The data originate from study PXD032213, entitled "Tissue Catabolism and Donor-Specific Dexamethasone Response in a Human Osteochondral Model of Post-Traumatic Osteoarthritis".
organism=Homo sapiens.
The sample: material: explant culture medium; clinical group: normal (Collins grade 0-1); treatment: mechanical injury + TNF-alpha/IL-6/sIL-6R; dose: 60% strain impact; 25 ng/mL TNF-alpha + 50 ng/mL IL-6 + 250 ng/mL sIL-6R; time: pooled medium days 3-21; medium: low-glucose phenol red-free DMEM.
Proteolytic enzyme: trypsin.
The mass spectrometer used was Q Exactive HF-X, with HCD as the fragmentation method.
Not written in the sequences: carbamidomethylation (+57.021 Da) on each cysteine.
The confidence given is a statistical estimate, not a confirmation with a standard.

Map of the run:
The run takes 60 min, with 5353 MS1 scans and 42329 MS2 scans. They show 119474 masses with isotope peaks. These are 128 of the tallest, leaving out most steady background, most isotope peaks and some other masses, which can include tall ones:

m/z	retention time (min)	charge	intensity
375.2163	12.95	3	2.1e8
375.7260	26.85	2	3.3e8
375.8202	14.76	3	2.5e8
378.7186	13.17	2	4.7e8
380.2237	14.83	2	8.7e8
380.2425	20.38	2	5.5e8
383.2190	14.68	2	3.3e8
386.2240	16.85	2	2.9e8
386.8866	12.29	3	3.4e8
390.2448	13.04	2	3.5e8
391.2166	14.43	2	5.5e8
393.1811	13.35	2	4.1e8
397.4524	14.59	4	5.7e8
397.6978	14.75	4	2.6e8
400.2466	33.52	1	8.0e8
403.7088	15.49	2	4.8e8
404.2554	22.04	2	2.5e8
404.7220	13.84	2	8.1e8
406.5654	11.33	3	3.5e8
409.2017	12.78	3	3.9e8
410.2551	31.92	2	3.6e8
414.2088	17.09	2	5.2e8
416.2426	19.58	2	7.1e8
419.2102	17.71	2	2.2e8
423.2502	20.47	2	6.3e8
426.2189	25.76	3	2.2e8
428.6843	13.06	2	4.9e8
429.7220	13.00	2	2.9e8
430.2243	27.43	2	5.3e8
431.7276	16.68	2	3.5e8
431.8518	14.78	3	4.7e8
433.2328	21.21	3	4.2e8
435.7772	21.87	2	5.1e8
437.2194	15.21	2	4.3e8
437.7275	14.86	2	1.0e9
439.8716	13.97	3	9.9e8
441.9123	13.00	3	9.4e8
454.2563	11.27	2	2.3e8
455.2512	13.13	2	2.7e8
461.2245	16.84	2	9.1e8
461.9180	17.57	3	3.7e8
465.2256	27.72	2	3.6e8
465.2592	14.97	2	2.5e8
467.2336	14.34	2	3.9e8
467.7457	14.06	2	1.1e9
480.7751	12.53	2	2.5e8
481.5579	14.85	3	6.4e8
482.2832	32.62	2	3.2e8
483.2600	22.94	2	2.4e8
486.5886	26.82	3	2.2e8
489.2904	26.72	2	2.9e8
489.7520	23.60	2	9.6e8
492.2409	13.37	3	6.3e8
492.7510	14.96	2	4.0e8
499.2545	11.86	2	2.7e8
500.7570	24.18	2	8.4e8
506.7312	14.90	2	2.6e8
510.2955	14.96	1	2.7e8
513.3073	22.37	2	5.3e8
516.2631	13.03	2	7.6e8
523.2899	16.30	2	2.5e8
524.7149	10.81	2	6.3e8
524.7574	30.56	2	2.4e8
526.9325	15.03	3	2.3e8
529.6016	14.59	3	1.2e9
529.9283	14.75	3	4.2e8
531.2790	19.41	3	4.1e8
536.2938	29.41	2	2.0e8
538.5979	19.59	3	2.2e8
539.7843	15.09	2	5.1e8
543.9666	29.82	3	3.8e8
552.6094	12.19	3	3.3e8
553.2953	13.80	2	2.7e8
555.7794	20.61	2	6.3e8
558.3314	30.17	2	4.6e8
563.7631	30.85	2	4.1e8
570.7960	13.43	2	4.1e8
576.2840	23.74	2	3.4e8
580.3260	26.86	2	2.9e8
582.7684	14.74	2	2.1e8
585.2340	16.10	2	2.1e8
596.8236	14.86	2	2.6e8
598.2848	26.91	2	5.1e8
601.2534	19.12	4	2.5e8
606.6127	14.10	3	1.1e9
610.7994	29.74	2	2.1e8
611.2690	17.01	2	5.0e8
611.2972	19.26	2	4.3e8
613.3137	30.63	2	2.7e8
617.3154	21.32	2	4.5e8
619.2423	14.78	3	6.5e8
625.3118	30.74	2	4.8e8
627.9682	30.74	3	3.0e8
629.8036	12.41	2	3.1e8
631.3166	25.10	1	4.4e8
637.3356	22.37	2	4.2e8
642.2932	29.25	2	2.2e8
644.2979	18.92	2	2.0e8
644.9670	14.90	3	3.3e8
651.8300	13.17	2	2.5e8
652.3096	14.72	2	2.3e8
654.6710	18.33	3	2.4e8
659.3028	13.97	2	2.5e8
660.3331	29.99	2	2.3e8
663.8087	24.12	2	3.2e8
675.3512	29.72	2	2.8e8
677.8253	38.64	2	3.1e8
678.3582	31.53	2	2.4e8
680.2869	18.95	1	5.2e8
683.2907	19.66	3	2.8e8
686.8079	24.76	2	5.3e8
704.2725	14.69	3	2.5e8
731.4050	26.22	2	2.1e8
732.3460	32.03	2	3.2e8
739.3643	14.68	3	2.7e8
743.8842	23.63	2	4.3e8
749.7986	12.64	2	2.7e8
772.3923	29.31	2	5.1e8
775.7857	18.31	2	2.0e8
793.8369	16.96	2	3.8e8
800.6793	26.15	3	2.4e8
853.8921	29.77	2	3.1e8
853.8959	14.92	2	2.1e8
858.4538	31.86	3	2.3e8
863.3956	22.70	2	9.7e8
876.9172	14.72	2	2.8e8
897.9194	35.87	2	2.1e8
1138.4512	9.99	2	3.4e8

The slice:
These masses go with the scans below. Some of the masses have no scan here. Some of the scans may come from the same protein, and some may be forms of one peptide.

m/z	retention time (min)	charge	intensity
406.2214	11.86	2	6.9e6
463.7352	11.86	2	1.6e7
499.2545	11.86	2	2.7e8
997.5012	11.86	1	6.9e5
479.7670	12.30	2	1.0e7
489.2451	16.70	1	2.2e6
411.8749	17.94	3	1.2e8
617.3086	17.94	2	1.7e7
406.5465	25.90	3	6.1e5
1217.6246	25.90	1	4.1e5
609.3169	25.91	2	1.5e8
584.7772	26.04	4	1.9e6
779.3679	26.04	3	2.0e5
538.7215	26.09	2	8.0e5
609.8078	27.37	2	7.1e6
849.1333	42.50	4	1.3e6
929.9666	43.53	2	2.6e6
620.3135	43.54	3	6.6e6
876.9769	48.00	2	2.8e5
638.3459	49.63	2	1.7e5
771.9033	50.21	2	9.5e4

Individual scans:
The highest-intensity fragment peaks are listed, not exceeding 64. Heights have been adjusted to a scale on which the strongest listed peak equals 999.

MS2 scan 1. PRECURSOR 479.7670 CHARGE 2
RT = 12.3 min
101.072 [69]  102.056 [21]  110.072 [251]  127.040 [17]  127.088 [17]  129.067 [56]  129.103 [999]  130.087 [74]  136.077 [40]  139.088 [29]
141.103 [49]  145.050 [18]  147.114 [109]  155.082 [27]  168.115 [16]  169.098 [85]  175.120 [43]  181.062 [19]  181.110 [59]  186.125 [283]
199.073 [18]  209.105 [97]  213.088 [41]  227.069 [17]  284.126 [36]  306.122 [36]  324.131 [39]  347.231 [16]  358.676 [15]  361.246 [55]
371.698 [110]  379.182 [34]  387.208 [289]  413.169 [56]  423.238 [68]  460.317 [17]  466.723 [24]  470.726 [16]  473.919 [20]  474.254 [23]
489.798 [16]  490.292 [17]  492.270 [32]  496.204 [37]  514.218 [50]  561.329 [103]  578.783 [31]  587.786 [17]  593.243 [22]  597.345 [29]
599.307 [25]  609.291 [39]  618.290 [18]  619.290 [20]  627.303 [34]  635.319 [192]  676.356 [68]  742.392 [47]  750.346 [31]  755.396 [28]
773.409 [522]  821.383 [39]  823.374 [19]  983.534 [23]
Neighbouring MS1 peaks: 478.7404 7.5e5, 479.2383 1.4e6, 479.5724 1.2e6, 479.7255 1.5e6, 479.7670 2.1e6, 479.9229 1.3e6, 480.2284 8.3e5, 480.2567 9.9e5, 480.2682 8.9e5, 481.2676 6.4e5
Call: GKPDAETLK
Chance of being right: 99%
Source protein: Interstitial collagenase (MMP1, P03956)
Fragment matches: 129.103 is y1-H2O, 773.409 is y7, 387.208 is y7 2+, 186.125 is b2, 147.114 is y1, 561.329 is y5, 169.098 is b2-NH3, 130.087 is y1-NH3, 676.356 is y6, 413.169 is internal PDAE, 361.246 is y3, 514.218 is internal PDAET, 284.126 is internal PDA, 627.303 is internal PDAETL, 755.396 is y7-H2O, 102.056 is Imm-E, 490.292 is y4, 168.115 is b2-H2O

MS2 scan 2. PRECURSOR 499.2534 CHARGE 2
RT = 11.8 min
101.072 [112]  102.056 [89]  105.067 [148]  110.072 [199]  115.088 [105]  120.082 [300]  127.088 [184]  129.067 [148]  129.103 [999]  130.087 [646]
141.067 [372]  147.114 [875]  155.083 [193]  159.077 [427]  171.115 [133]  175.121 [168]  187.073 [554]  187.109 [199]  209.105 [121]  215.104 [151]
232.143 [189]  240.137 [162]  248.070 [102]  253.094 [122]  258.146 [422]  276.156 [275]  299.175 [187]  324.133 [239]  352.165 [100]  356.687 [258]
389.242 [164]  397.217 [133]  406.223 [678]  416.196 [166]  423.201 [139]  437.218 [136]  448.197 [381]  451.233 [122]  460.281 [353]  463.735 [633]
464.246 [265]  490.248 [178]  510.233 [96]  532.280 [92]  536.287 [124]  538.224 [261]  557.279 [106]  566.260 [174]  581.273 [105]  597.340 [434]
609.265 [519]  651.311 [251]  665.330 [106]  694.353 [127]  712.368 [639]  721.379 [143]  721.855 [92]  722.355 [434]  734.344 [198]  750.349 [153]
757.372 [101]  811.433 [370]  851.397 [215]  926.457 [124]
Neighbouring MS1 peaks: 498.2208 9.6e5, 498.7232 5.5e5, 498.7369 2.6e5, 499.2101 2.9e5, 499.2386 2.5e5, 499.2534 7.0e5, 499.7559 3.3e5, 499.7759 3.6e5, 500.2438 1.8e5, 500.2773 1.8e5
Call: ADVDHAIEK
Chance of being right: 99%
Source protein: Interstitial collagenase (MMP1, P03956)
Fragment matches: 129.103 is y1-H2O, 147.114 is y1, 406.223 is y7 2+, 130.087 is y1-NH3, 712.368 is y6, 463.735 is y8 2+, 187.073 is b2, 609.265 is b6, 722.355 is b7, 597.340 is y5, 159.077 is a2, 258.146 is a3, 811.433 is y7, 460.281 is y4, 276.156 is y2, 538.224 is b5, 356.687 is y6 2+, 324.133 is internal DHA, 851.397 is b8, 187.109 is internal DV-CO, 110.072 is Imm-H, 299.175 is y5 2+, 490.248 is parent-H2O 2+, 389.242 is y3, 215.104 is internal DV, 423.201 is internal VDHA, 437.218 is internal DHAI, 397.217 is y7-H2O 2+, 694.353 is y6-H2O, 926.457 is y8, 451.233 is internal HAIE, 253.094 is internal DH, 209.105 is internal HA, 581.273 is a6, 352.165 is internal VDH, 510.233 is a5, 102.056 is Imm-E

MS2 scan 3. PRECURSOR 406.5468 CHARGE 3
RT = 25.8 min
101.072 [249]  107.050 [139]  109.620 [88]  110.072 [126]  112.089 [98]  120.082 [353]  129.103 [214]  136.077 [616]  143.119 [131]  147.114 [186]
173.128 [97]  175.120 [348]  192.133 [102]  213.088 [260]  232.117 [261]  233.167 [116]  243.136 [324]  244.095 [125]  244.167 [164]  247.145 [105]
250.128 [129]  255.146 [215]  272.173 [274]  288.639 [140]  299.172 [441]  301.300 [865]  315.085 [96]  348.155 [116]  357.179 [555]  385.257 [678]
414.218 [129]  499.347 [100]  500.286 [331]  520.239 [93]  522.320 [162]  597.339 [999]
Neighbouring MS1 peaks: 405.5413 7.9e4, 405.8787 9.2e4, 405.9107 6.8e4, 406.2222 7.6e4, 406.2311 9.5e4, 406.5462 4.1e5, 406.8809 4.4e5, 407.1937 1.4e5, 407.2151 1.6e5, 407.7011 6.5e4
Call: IENYTPDLPR
Chance of being right: 99%
Source protein: Interstitial collagenase (MMP1, P03956)
Fragment matches: 597.339 is y5, 385.257 is y3, 136.077 is Imm-Y, 357.179 is b3, 299.172 is y5 2+, 175.120 is y1, 500.286 is y4, 243.136 is b2, 272.173 is y2, 213.088 is internal PD, 255.146 is y2-NH3, 244.095 is internal EN, 112.089 is Imm-R-NH3, 520.239 is b4

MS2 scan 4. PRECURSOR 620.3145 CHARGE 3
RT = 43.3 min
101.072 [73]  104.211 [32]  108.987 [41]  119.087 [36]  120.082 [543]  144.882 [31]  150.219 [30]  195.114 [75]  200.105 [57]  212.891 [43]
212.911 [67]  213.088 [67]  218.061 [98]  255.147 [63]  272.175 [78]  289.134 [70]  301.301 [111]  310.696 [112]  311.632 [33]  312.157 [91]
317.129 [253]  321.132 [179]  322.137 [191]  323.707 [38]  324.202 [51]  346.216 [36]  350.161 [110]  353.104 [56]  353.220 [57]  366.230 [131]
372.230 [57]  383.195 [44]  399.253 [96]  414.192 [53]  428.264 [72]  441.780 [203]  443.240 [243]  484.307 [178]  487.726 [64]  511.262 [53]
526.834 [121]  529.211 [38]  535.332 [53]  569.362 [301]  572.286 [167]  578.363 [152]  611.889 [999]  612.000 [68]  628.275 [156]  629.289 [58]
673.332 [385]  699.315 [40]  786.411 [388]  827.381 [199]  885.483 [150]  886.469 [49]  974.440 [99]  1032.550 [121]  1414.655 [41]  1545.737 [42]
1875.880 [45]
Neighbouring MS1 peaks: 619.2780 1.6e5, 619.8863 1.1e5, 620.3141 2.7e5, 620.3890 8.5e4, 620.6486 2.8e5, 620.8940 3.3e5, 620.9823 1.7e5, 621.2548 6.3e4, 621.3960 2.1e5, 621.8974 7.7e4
Call: CGVPDVAQFVLTEGNPR
Chance of being right: 99%
Source protein: Interstitial collagenase (MMP1, P03956)
Fragment matches: 120.082 is Imm-F, 786.411 is y7, 673.332 is y6, 317.129 is b3, 443.240 is y4, 827.381 is b8, 572.286 is y5, 628.275 is b6, 885.483 is y8, 1032.550 is y9, 974.440 is b9, 218.061 is b2, 312.157 is internal VPD, 272.175 is y2, 101.072 is Imm-Q, 289.134 is a3, 213.088 is internal PD, 255.147 is y2-NH3, 200.105 is internal AQ, 383.195 is internal PDVA, 699.315 is b7, 529.211 is b5

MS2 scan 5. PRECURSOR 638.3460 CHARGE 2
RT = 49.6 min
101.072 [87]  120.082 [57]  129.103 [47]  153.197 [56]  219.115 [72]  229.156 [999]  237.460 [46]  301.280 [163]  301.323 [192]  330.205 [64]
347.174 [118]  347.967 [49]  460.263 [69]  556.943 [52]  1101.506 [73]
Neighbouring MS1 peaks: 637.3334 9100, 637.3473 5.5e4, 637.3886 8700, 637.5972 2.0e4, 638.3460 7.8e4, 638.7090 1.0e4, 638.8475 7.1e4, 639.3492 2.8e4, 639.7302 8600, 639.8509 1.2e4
Call: AFQLWSNVTPL
Chance of being right: 99%
Source protein: Interstitial collagenase (MMP1, P03956)
Fragment matches: 229.156 is y2, 347.174 is b3, 101.072 is Imm-Q, 219.115 is b2, 460.263 is b4, 330.205 is y3, 120.082 is Imm-F

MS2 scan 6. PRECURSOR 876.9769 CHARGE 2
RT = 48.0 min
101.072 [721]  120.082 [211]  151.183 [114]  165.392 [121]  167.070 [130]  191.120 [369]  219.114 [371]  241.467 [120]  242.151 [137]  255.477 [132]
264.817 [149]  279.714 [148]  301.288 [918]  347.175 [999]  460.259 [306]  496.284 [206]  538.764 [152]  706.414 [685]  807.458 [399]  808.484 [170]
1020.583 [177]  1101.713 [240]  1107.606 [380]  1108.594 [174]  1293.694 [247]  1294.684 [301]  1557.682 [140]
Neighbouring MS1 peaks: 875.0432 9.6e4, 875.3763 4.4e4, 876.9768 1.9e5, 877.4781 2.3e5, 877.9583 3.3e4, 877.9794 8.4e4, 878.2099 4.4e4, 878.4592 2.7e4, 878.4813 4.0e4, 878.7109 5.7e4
Against scan 5, the neutral mass is about 477.26 Da heavier. Shared peaks include that scan's b2, b3 and b4. Shifted by that mass: scan 5's y2 to 706.414 (y6 here), y3 to 807.458 (y7 here).
Call: AFQLWSNVTPLTFTK
Chance of being right: 99%
Source protein: Interstitial collagenase (MMP1, P03956)
Fragment matches: 347.175 is b3, 101.072 is Imm-Q, 706.414 is y6, 807.458 is y7, 1107.606 is y10, 219.114 is b2, 191.120 is a2, 460.259 is b4, 1293.694 is y11, 120.082 is Imm-F, 496.284 is y4, 1020.583 is y9, 242.151 is internal QL

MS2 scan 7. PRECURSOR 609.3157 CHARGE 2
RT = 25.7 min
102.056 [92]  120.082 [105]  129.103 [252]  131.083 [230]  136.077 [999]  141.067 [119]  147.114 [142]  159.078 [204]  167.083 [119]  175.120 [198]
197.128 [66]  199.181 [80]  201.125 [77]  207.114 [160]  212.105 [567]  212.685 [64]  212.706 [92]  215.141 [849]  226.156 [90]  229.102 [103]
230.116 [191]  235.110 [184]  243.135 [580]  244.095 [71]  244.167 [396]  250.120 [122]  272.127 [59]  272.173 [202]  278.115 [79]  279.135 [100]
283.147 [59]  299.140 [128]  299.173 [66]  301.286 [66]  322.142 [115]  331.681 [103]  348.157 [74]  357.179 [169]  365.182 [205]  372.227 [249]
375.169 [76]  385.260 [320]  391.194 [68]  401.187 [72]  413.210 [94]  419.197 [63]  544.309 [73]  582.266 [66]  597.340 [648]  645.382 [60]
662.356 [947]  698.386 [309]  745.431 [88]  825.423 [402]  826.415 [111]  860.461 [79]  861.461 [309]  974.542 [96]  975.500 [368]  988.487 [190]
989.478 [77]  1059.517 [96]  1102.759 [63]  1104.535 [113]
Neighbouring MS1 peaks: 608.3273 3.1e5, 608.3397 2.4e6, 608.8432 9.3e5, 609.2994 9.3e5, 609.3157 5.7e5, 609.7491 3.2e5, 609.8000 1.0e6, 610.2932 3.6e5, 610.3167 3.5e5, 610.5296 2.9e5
The same neutral mass as scan 3, in a different charge state and at about the same time. Shared peaks include scan 3's b2, b3, y1, y2, y3, y5 and y5 2+.
Call: IENYTPDLPR
Chance of being right: 99%
Source protein: Interstitial collagenase (MMP1, P03956)
Fragment matches: 136.077 is Imm-Y, 215.141 is a2, 597.340 is y5, 243.135 is b2, 975.500 is y8, 385.260 is y3, 698.386 is y6, 272.173 is y2, 175.120 is y1, 357.179 is b3, 250.120 is internal NY-CO, 1104.535 is y9, 102.056 is Imm-E, 278.115 is internal NY, 244.095 is internal EN, 299.173 is y5 2+
Another precursor seems to contribute: ASAYYPSSFPK (2+), giving 147.114 is y1, 159.078 is b2, 230.116 is b3, 244.167 is y2, 662.356 is y6, 825.423 is y7, 988.487 is y8, 1059.517 is y9

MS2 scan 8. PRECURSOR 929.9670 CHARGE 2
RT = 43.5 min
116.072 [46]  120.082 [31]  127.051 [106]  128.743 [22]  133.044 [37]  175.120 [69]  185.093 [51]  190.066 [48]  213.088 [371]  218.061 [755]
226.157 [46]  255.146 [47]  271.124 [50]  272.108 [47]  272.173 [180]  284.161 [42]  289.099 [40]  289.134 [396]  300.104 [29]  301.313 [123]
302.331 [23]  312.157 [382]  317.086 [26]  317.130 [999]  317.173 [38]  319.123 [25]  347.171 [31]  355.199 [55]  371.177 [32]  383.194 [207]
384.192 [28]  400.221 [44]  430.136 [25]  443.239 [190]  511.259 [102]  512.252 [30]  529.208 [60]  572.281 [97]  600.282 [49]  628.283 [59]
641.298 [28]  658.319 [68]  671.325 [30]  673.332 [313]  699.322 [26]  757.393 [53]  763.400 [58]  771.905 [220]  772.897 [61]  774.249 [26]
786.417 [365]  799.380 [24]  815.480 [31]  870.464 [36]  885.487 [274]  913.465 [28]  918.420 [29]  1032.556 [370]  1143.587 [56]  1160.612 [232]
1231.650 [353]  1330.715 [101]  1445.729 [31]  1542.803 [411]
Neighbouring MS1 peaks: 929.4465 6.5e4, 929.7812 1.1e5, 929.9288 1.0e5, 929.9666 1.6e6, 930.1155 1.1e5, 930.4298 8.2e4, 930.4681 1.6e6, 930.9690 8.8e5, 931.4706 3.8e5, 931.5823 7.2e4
Same neutral mass as scan 4, in a different charge state and at about the same time. The peaks in common include scan 4's b7, y2, y4, y5, y6, y7, y8 and y9.
Call: CGVPDVAQFVLTEGNPR
Chance of being right: 99%
Source protein: Interstitial collagenase (MMP1, P03956)
Fragment matches: 317.130 is b3, 218.061 is b2, 1542.803 is y14, 289.134 is a3, 312.157 is internal VPD, 213.088 is internal PD, 1032.556 is y9, 786.417 is y7, 1231.650 is y11, 673.332 is y6, 885.487 is y8, 1160.612 is y10, 771.905 is y14 2+, 383.194 is internal PDVA, 443.239 is y4, 272.173 is y2, 1330.715 is y12, 572.281 is y5, 175.120 is y1, 658.319 is internal PDVAQF, 529.208 is b5, 628.283 is b6, 763.400 is y14-NH3 2+, 1143.587 is y10-NH3, 185.093 is internal PD-CO, 600.282 is a6, 190.066 is a2, 255.146 is y2-NH3, 133.044 is a1, 120.082 is Imm-F, 347.171 is internal AQF, 671.325 is a7, 699.322 is b7

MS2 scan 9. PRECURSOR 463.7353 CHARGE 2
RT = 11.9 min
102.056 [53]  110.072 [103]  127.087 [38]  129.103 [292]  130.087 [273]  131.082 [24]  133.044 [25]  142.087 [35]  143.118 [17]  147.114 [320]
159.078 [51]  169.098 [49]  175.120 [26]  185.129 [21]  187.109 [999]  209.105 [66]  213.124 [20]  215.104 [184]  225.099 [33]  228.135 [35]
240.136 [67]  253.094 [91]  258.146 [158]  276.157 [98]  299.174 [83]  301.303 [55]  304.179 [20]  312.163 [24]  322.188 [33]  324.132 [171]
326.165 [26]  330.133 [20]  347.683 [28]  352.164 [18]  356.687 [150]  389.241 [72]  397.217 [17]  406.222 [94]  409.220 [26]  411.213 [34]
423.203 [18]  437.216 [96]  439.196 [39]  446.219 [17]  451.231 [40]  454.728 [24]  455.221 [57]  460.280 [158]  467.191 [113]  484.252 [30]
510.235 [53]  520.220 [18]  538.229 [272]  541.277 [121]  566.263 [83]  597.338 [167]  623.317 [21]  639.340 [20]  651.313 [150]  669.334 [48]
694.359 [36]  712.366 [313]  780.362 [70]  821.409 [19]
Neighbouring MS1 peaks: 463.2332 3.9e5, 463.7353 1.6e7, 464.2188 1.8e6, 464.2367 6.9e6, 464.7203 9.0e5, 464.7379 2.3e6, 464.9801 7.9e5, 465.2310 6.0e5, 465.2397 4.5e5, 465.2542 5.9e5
Against scan 2, this peptide measures about 71.04 Da lighter. The two peak together, so the shorter may have broken off the longer in the ion source. The peaks in common include that scan's y2, y3, y4, y5, y5 2+, y6, y6 2+ and y7 2+. Moved by the same mass: that scan's b5 to 467.191 (b4 here), b6 to 538.229 (b5 here), b7 to 651.313 (b6 here), b8 to 780.362 (b7 here).
Call: DVDHAIEK
Chance of being right: 99%
Source protein: Interstitial collagenase (MMP1, P03956)
Fragment matches: 187.109 is a2, 147.114 is y1, 712.366 is y6, 129.103 is y1-H2O, 130.087 is y1-NH3, 538.229 is b5, 215.104 is b2, 324.132 is internal DHA, 597.338 is y5, 258.146 is y2-H2O, 460.280 is y4, 356.687 is y6 2+, 651.313 is b6, 467.191 is b4, 110.072 is Imm-H, 276.157 is y2, 437.216 is internal DHAI, 406.222 is y7 2+, 253.094 is internal DH, 299.174 is y5 2+, 389.241 is y3, 780.362 is b7, 209.105 is internal HA, 455.221 is parent-NH3 2+, 510.235 is a5, 102.056 is Imm-E, 451.231 is internal HAIE, 439.196 is a4, 694.359 is y6-H2O, 225.099 is internal DH-CO, 322.188 is internal HAI, 347.683 is y6-H2O 2+, 454.728 is parent-H2O 2+, 185.129 is internal AI, 623.317 is a6, 330.133 is b3, 423.203 is internal VDHA, 352.164 is internal VDH, 520.220 is b5-H2O, 397.217 is y7-H2O 2+

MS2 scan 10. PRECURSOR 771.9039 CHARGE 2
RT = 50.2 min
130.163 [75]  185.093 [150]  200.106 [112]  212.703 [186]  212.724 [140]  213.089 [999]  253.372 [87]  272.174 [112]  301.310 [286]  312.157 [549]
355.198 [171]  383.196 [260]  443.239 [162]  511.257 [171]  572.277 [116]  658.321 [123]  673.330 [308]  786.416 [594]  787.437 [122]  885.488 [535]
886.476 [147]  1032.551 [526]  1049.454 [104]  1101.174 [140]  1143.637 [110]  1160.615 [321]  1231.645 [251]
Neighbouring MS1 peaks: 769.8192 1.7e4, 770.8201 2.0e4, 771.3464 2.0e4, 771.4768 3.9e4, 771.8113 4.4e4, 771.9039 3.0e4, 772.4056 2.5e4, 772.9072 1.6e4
Relative to scan 8, this peptide measures about 316.13 Da lighter. Shared peaks include that scan's y4, y5, y6, y7, y8, y9, y10 and y11. Moved by the same mass: that scan's b5 to 213.089 (b2 here), b6 to 312.157 (b3 here), b7 to 383.196 (b4 here).
Call: PDVAQFVLTEGNPR
Chance of being right: 99%
Source protein: Interstitial collagenase (MMP1, P03956)
Fragment matches: 213.089 is b2, 786.416 is y7, 312.157 is b3, 885.488 is y8, 1032.551 is y9, 1160.615 is y10, 673.330 is y6, 383.196 is b4, 1231.645 is y11, 511.257 is b5, 355.198 is a4, 443.239 is y4, 185.093 is a2, 658.321 is b6, 572.277 is y5, 272.174 is y2, 200.106 is internal AQ

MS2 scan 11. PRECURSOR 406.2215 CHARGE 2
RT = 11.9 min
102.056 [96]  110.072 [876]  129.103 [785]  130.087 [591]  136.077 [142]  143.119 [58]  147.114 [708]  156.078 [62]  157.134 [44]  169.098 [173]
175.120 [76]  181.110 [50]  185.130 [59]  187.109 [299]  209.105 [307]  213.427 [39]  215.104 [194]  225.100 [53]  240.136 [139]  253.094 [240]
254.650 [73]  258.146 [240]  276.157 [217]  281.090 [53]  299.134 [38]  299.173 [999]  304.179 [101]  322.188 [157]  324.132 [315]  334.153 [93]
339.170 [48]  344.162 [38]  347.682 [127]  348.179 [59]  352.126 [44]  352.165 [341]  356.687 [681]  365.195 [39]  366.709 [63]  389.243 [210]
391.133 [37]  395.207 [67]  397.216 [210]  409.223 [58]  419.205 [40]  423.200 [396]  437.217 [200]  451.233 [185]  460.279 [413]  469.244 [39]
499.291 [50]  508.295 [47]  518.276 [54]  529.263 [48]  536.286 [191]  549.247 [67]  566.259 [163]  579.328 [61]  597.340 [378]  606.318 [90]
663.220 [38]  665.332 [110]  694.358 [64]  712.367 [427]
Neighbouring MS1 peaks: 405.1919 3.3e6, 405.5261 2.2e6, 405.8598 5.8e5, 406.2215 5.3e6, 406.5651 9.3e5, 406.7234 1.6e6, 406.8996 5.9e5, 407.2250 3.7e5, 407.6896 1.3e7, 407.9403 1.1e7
Against scan 9, this peptide measures about 115.03 Da lighter. The two peak together, so the shorter may have broken off the longer in the ion source. Shared peaks include scan 9's y1, y2, y3, y4, y5, y5 2+, y6 and y6 2+. Shifted by that mass: scan 9's b3 to 215.104 (b2 here), b4 to 352.165 (b3 here), b5 to 423.200 (b4 here), b6 to 536.286 (b5 here), b7 to 665.332 (b6 here).
Call: VDHAIEK
Chance of being right: 99%
Source protein: Interstitial collagenase (MMP1, P03956)
Fragment matches: 299.173 is y5 2+, 110.072 is Imm-H, 129.103 is y1-H2O, 147.114 is y1, 356.687 is y6 2+, 130.087 is y1-NH3, 712.367 is y6, 460.279 is y4, 423.200 is b4, 597.340 is y5, 352.165 is b3, 324.132 is internal DHA, 209.105 is internal HA, 187.109 is a2, 253.094 is internal DH, 258.146 is y2-H2O, 276.157 is y2, 397.216 is parent-H2O 2+, 389.243 is y3, 437.217 is internal DHAI, 215.104 is b2, 536.286 is b5, 451.233 is internal HAIE, 322.188 is internal HAI, 347.682 is y6-H2O 2+, 665.332 is b6, 102.056 is Imm-E, 334.153 is b3-H2O, 395.207 is a4, 694.358 is y6-H2O, 579.328 is y5-H2O, 185.130 is internal AI, 518.276 is b5-H2O, 225.100 is internal DH-CO, 181.110 is internal HA-CO, 508.295 is a5, 157.134 is internal AI-CO

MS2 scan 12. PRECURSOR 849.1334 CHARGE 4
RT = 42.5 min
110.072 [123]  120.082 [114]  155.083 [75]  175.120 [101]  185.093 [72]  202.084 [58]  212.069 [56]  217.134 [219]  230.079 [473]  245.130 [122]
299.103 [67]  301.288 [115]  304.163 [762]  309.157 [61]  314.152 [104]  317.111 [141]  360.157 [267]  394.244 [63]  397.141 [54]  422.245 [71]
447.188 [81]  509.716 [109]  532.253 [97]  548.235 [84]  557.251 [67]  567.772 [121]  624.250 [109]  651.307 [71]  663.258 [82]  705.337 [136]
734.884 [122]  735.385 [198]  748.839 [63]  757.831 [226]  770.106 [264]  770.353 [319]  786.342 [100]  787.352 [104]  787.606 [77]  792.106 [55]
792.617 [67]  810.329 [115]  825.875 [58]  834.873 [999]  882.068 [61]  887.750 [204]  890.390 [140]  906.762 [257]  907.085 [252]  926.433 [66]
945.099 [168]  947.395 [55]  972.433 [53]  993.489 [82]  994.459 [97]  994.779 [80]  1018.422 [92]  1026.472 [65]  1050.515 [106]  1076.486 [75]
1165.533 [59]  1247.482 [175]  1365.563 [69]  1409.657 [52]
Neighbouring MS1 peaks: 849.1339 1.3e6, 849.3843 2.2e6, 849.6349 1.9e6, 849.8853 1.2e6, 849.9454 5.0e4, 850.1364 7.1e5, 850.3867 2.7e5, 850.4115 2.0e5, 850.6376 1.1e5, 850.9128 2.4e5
Call: DNSPFDGPGGNLAHAFQPGPGIGGDAHFDEDER
Chance of being right: 99%
Source protein: Interstitial collagenase (MMP1, P03956)
Fragment matches: 834.873 is y16 2+, 304.163 is y2, 230.079 is b2, 770.353 is y30 4+ isotope, 360.157 is internal PFD, 770.106 is y30 4+, 906.762 is y27 3+, 757.831 is y14 2+, 217.134 is internal PF-CO, 887.750 is y26 3+, 1247.482 is y11, 945.099 is y28 3+, 317.111 is b3, 890.390 is y17-NH3 2+, 110.072 is Imm-H, 245.130 is internal PF, 810.329 is y6, 120.082 is Imm-F, 624.250 is y11 2+, 509.716 is y8 2+, 175.120 is y1, 786.342 is y15 2+, 1018.422 is y8, 548.235 is y4, 663.258 is y5, 447.188 is internal SPFD, 155.083 is internal GP, 1076.486 is y20 2+, 185.093 is internal SP, 422.245 is internal PGPGI, 299.103 is b3-H2O, 1026.472 is y30 3+, 748.839 is y14-H2O 2+, 309.157 is internal PGPG, 825.875 is y16-H2O 2+, 202.084 is a2, 212.069 is b2-H2O, 947.395 is y7, 397.141 is b4-NH3, 972.433 is y18 2+

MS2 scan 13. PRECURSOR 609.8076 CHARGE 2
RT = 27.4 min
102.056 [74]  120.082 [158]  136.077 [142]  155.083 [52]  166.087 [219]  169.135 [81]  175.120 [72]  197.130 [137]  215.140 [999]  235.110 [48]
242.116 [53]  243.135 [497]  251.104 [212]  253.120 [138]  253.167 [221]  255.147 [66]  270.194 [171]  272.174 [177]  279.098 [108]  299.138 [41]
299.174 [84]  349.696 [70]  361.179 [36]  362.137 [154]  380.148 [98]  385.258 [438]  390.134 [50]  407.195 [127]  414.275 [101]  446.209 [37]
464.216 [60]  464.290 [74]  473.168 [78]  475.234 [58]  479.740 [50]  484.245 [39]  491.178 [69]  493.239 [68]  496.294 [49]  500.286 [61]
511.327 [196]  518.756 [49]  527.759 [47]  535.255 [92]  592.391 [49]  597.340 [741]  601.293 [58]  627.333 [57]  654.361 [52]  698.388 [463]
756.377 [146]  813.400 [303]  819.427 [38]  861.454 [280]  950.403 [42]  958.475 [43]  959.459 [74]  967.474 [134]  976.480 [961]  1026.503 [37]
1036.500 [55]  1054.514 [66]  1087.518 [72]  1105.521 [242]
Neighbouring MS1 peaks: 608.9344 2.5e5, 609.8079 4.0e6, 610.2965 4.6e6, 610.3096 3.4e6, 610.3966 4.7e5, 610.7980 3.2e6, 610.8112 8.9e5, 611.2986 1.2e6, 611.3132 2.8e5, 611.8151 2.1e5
Against scan 3, the neutral mass is about 0.98 Da heavier. Shared peaks include that scan's b2, y1, y2, y3, y4, y5 and y5 2+.
Call: IEN(deam)YTPDLPR
Chance of being right: 99%
Source protein: Interstitial collagenase (MMP1, P03956)
Fragment matches: 215.140 is a2, 976.480 is y8, 597.340 is y5, 243.135 is b2, 698.388 is y6, 385.258 is y3, 861.454 is y7, 1105.521 is y9, 251.104 is internal N(deam)Y-CO, 272.174 is y2, 362.137 is internal N(deam)YT-H2O, 136.077 is Imm-Y, 279.098 is internal N(deam)Y, 380.148 is internal N(deam)YT, 299.174 is y5 2+, 959.459 is y8-NH3, 102.056 is Imm-E, 175.120 is y1, 1087.518 is y9-H2O, 349.696 is y6 2+, 255.147 is y2-NH3, 500.286 is y4, 601.293 is parent-NH3 2+, 479.740 is y8-H2O 2+, 958.475 is y8-H2O

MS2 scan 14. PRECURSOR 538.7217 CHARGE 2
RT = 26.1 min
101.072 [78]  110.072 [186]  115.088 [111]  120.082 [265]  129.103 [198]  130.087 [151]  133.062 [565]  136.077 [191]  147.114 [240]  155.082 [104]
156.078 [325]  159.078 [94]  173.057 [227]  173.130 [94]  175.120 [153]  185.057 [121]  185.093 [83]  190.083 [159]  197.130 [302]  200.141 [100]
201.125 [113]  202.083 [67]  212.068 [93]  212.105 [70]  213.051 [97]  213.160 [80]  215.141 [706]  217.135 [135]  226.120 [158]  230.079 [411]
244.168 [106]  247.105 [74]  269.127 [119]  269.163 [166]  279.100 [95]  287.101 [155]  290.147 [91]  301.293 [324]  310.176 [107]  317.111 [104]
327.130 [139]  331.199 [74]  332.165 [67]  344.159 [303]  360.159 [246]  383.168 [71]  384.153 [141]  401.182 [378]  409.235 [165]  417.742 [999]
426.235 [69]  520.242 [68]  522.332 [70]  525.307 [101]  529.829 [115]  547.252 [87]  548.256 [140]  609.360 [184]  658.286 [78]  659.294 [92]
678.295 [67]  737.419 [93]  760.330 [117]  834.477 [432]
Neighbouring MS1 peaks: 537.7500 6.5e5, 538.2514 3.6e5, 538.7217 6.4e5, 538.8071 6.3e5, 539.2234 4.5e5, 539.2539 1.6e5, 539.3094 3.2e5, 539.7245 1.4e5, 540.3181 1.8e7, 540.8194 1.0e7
Call: DNSPFDGPGGN
Chance of being right: 99%
Source protein: Interstitial collagenase (MMP1, P03956)
Fragment matches: 133.062 is y1, 230.079 is b2, 401.182 is y5, 344.159 is y4, 120.082 is Imm-F, 360.159 is internal PFD, 173.057 is y2-NH3, 190.083 is y2, 384.153 is y5-NH3, 327.130 is y4-NH3, 269.127 is internal GPGG, 760.330 is y8, 317.111 is b3, 213.051 is b2-NH3, 212.068 is b2-H2O, 247.105 is y3, 212.105 is internal GPG, 202.083 is a2, 332.165 is internal SPF

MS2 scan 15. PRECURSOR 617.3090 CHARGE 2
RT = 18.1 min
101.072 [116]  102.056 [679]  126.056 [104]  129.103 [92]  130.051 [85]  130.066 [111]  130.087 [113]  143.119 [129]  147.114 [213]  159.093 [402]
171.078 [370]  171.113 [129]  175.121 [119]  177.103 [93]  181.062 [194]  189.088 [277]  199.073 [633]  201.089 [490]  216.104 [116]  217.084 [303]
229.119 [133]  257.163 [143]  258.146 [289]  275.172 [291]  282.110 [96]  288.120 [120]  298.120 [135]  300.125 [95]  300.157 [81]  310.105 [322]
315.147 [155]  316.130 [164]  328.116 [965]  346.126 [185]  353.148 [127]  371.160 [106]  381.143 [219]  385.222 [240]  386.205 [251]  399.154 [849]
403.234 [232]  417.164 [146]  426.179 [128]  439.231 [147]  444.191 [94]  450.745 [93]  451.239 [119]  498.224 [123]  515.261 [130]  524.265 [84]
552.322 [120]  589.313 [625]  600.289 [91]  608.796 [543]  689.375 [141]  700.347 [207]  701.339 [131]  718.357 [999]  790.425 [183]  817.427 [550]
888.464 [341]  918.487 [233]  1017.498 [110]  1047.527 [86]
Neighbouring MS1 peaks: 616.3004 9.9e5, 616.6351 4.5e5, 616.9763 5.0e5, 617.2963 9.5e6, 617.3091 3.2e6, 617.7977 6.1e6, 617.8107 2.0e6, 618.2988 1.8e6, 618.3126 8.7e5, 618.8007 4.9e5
Call: WEQTHLTYR
Chance of being right: 99%
Source protein: Interstitial collagenase (MMP1, P03956)
Fragment matches: 102.056 is Imm-E, 608.796 is parent-NH3 2+, 159.093 is Imm-W, 918.487 is y7, 790.425 is y6, 316.130 is b2, 439.231 is y3, 689.375 is y5, 298.120 is b2-H2O, 515.261 is y8-H2O 2+, 426.179 is b3-H2O, 552.322 is y4, 451.239 is y7-NH3 2+, 175.121 is y1, 101.072 is Imm-Q, 444.191 is b3, 450.745 is y7-H2O 2+, 1047.527 is y8, 524.265 is y8 2+
Another precursor seems to contribute: ESEAVEWQQK (2+), giving 147.114 is y1, 217.084 is b2, 275.172 is y2, 346.126 is b3, 403.234 is y3, 417.164 is b4, 589.313 is y4, 718.357 is y5, 817.427 is y6, 888.464 is y7

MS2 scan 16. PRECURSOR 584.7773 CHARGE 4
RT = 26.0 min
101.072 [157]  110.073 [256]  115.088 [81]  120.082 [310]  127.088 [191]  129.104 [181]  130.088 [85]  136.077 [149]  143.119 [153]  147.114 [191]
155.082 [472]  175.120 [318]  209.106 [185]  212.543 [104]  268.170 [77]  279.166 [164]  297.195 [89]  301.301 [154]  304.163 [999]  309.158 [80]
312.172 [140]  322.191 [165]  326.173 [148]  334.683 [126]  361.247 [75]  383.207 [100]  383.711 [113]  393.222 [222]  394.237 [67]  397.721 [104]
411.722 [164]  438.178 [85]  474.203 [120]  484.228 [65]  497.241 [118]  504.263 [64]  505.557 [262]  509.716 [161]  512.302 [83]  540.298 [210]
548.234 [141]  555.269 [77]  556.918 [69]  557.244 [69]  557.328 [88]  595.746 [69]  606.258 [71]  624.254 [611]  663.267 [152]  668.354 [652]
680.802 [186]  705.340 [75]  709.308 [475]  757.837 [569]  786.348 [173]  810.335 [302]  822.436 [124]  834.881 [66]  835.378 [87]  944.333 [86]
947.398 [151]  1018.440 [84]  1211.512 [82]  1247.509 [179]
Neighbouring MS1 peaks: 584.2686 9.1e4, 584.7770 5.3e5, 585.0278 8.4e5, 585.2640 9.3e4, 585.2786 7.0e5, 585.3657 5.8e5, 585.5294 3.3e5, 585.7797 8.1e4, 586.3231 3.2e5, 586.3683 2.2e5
Relative to scan 12, the neutral mass is about 1057.42 Da lighter. Recurring here: scan 12's y7, y8, y8 2+, y11, y11 2+, y14 2+, y15 2+ and y16 2+.
Call: LAHAFQPGPGIGGDAHFDEDER
Chance of being right: 99%
Source protein: Interstitial collagenase (MMP1, P03956)
Fragment matches: 304.163 is y2, 668.354 is b6, 624.254 is y11 2+, 757.837 is y14 2+, 709.308 is y13 2+, 155.082 is internal PG, 175.120 is y1, 120.082 is Imm-F, 810.335 is y6, 505.557 is y14 3+, 110.073 is Imm-H, 393.222 is b4, 540.298 is b5, 127.088 is internal PG-CO, 680.802 is y12 2+, 209.106 is internal AH, 1247.509 is y11, 786.348 is y15 2+, 322.191 is b3, 411.722 is b8 2+, 509.716 is y8 2+, 101.072 is Imm-Q, 663.267 is y5, 947.398 is y7, 326.173 is b6-NH3 2+, 548.234 is y4, 334.683 is b6 2+, 822.436 is b8, 474.203 is y7 2+, 497.241 is internal PGIGGD, 383.207 is b7 2+, 835.378 is y16 2+ isotope, 1018.440 is y8, 512.302 is a5, 309.158 is internal PGPG, 268.170 is internal PGI, 595.746 is y10 2+, 556.918 is y16 3+, 834.881 is y16 2+

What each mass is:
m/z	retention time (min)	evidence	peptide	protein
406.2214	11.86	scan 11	VDHAIEK	MMP1
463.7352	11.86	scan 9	DVDHAIEK	MMP1
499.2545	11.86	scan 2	ADVDHAIEK	MMP1
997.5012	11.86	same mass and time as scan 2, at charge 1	ADVDHAIEK	MMP1
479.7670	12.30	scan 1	GKPDAETLK	MMP1
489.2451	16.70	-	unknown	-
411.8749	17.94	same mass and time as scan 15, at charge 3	WEQTHLTYR	MMP1
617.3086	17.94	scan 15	WEQTHLTYR	MMP1
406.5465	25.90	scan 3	IENYTPDLPR	MMP1
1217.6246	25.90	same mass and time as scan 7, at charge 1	IENYTPDLPR	MMP1
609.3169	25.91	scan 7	IENYTPDLPR	MMP1
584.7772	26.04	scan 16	LAHAFQPGPGIGGDAHFDEDER	MMP1
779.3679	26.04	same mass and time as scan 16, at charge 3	LAHAFQPGPGIGGDAHFDEDER	MMP1
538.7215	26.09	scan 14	DNSPFDGPGGN	MMP1
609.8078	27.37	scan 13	IEN(deam)YTPDLPR	MMP1
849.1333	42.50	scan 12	DNSPFDGPGGNLAHAFQPGPGIGGDAHFDEDER	MMP1
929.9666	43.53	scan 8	CGVPDVAQFVLTEGNPR	MMP1
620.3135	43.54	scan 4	CGVPDVAQFVLTEGNPR	MMP1
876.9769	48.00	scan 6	AFQLWSNVTPLTFTK	MMP1
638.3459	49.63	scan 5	AFQLWSNVTPL	MMP1
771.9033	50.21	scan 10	PDVAQFVLTEGNPR	MMP1

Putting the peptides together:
- Scans 1, 2, 3, 4, 5, 6, 7, 8, 9, 10, 11, 12, 13, 14, 15 and 16: 13 peptides of Interstitial collagenase (MMP1, P03956). These scans cover residues 77-85, 92-151 and 170-202 of its 469 residues.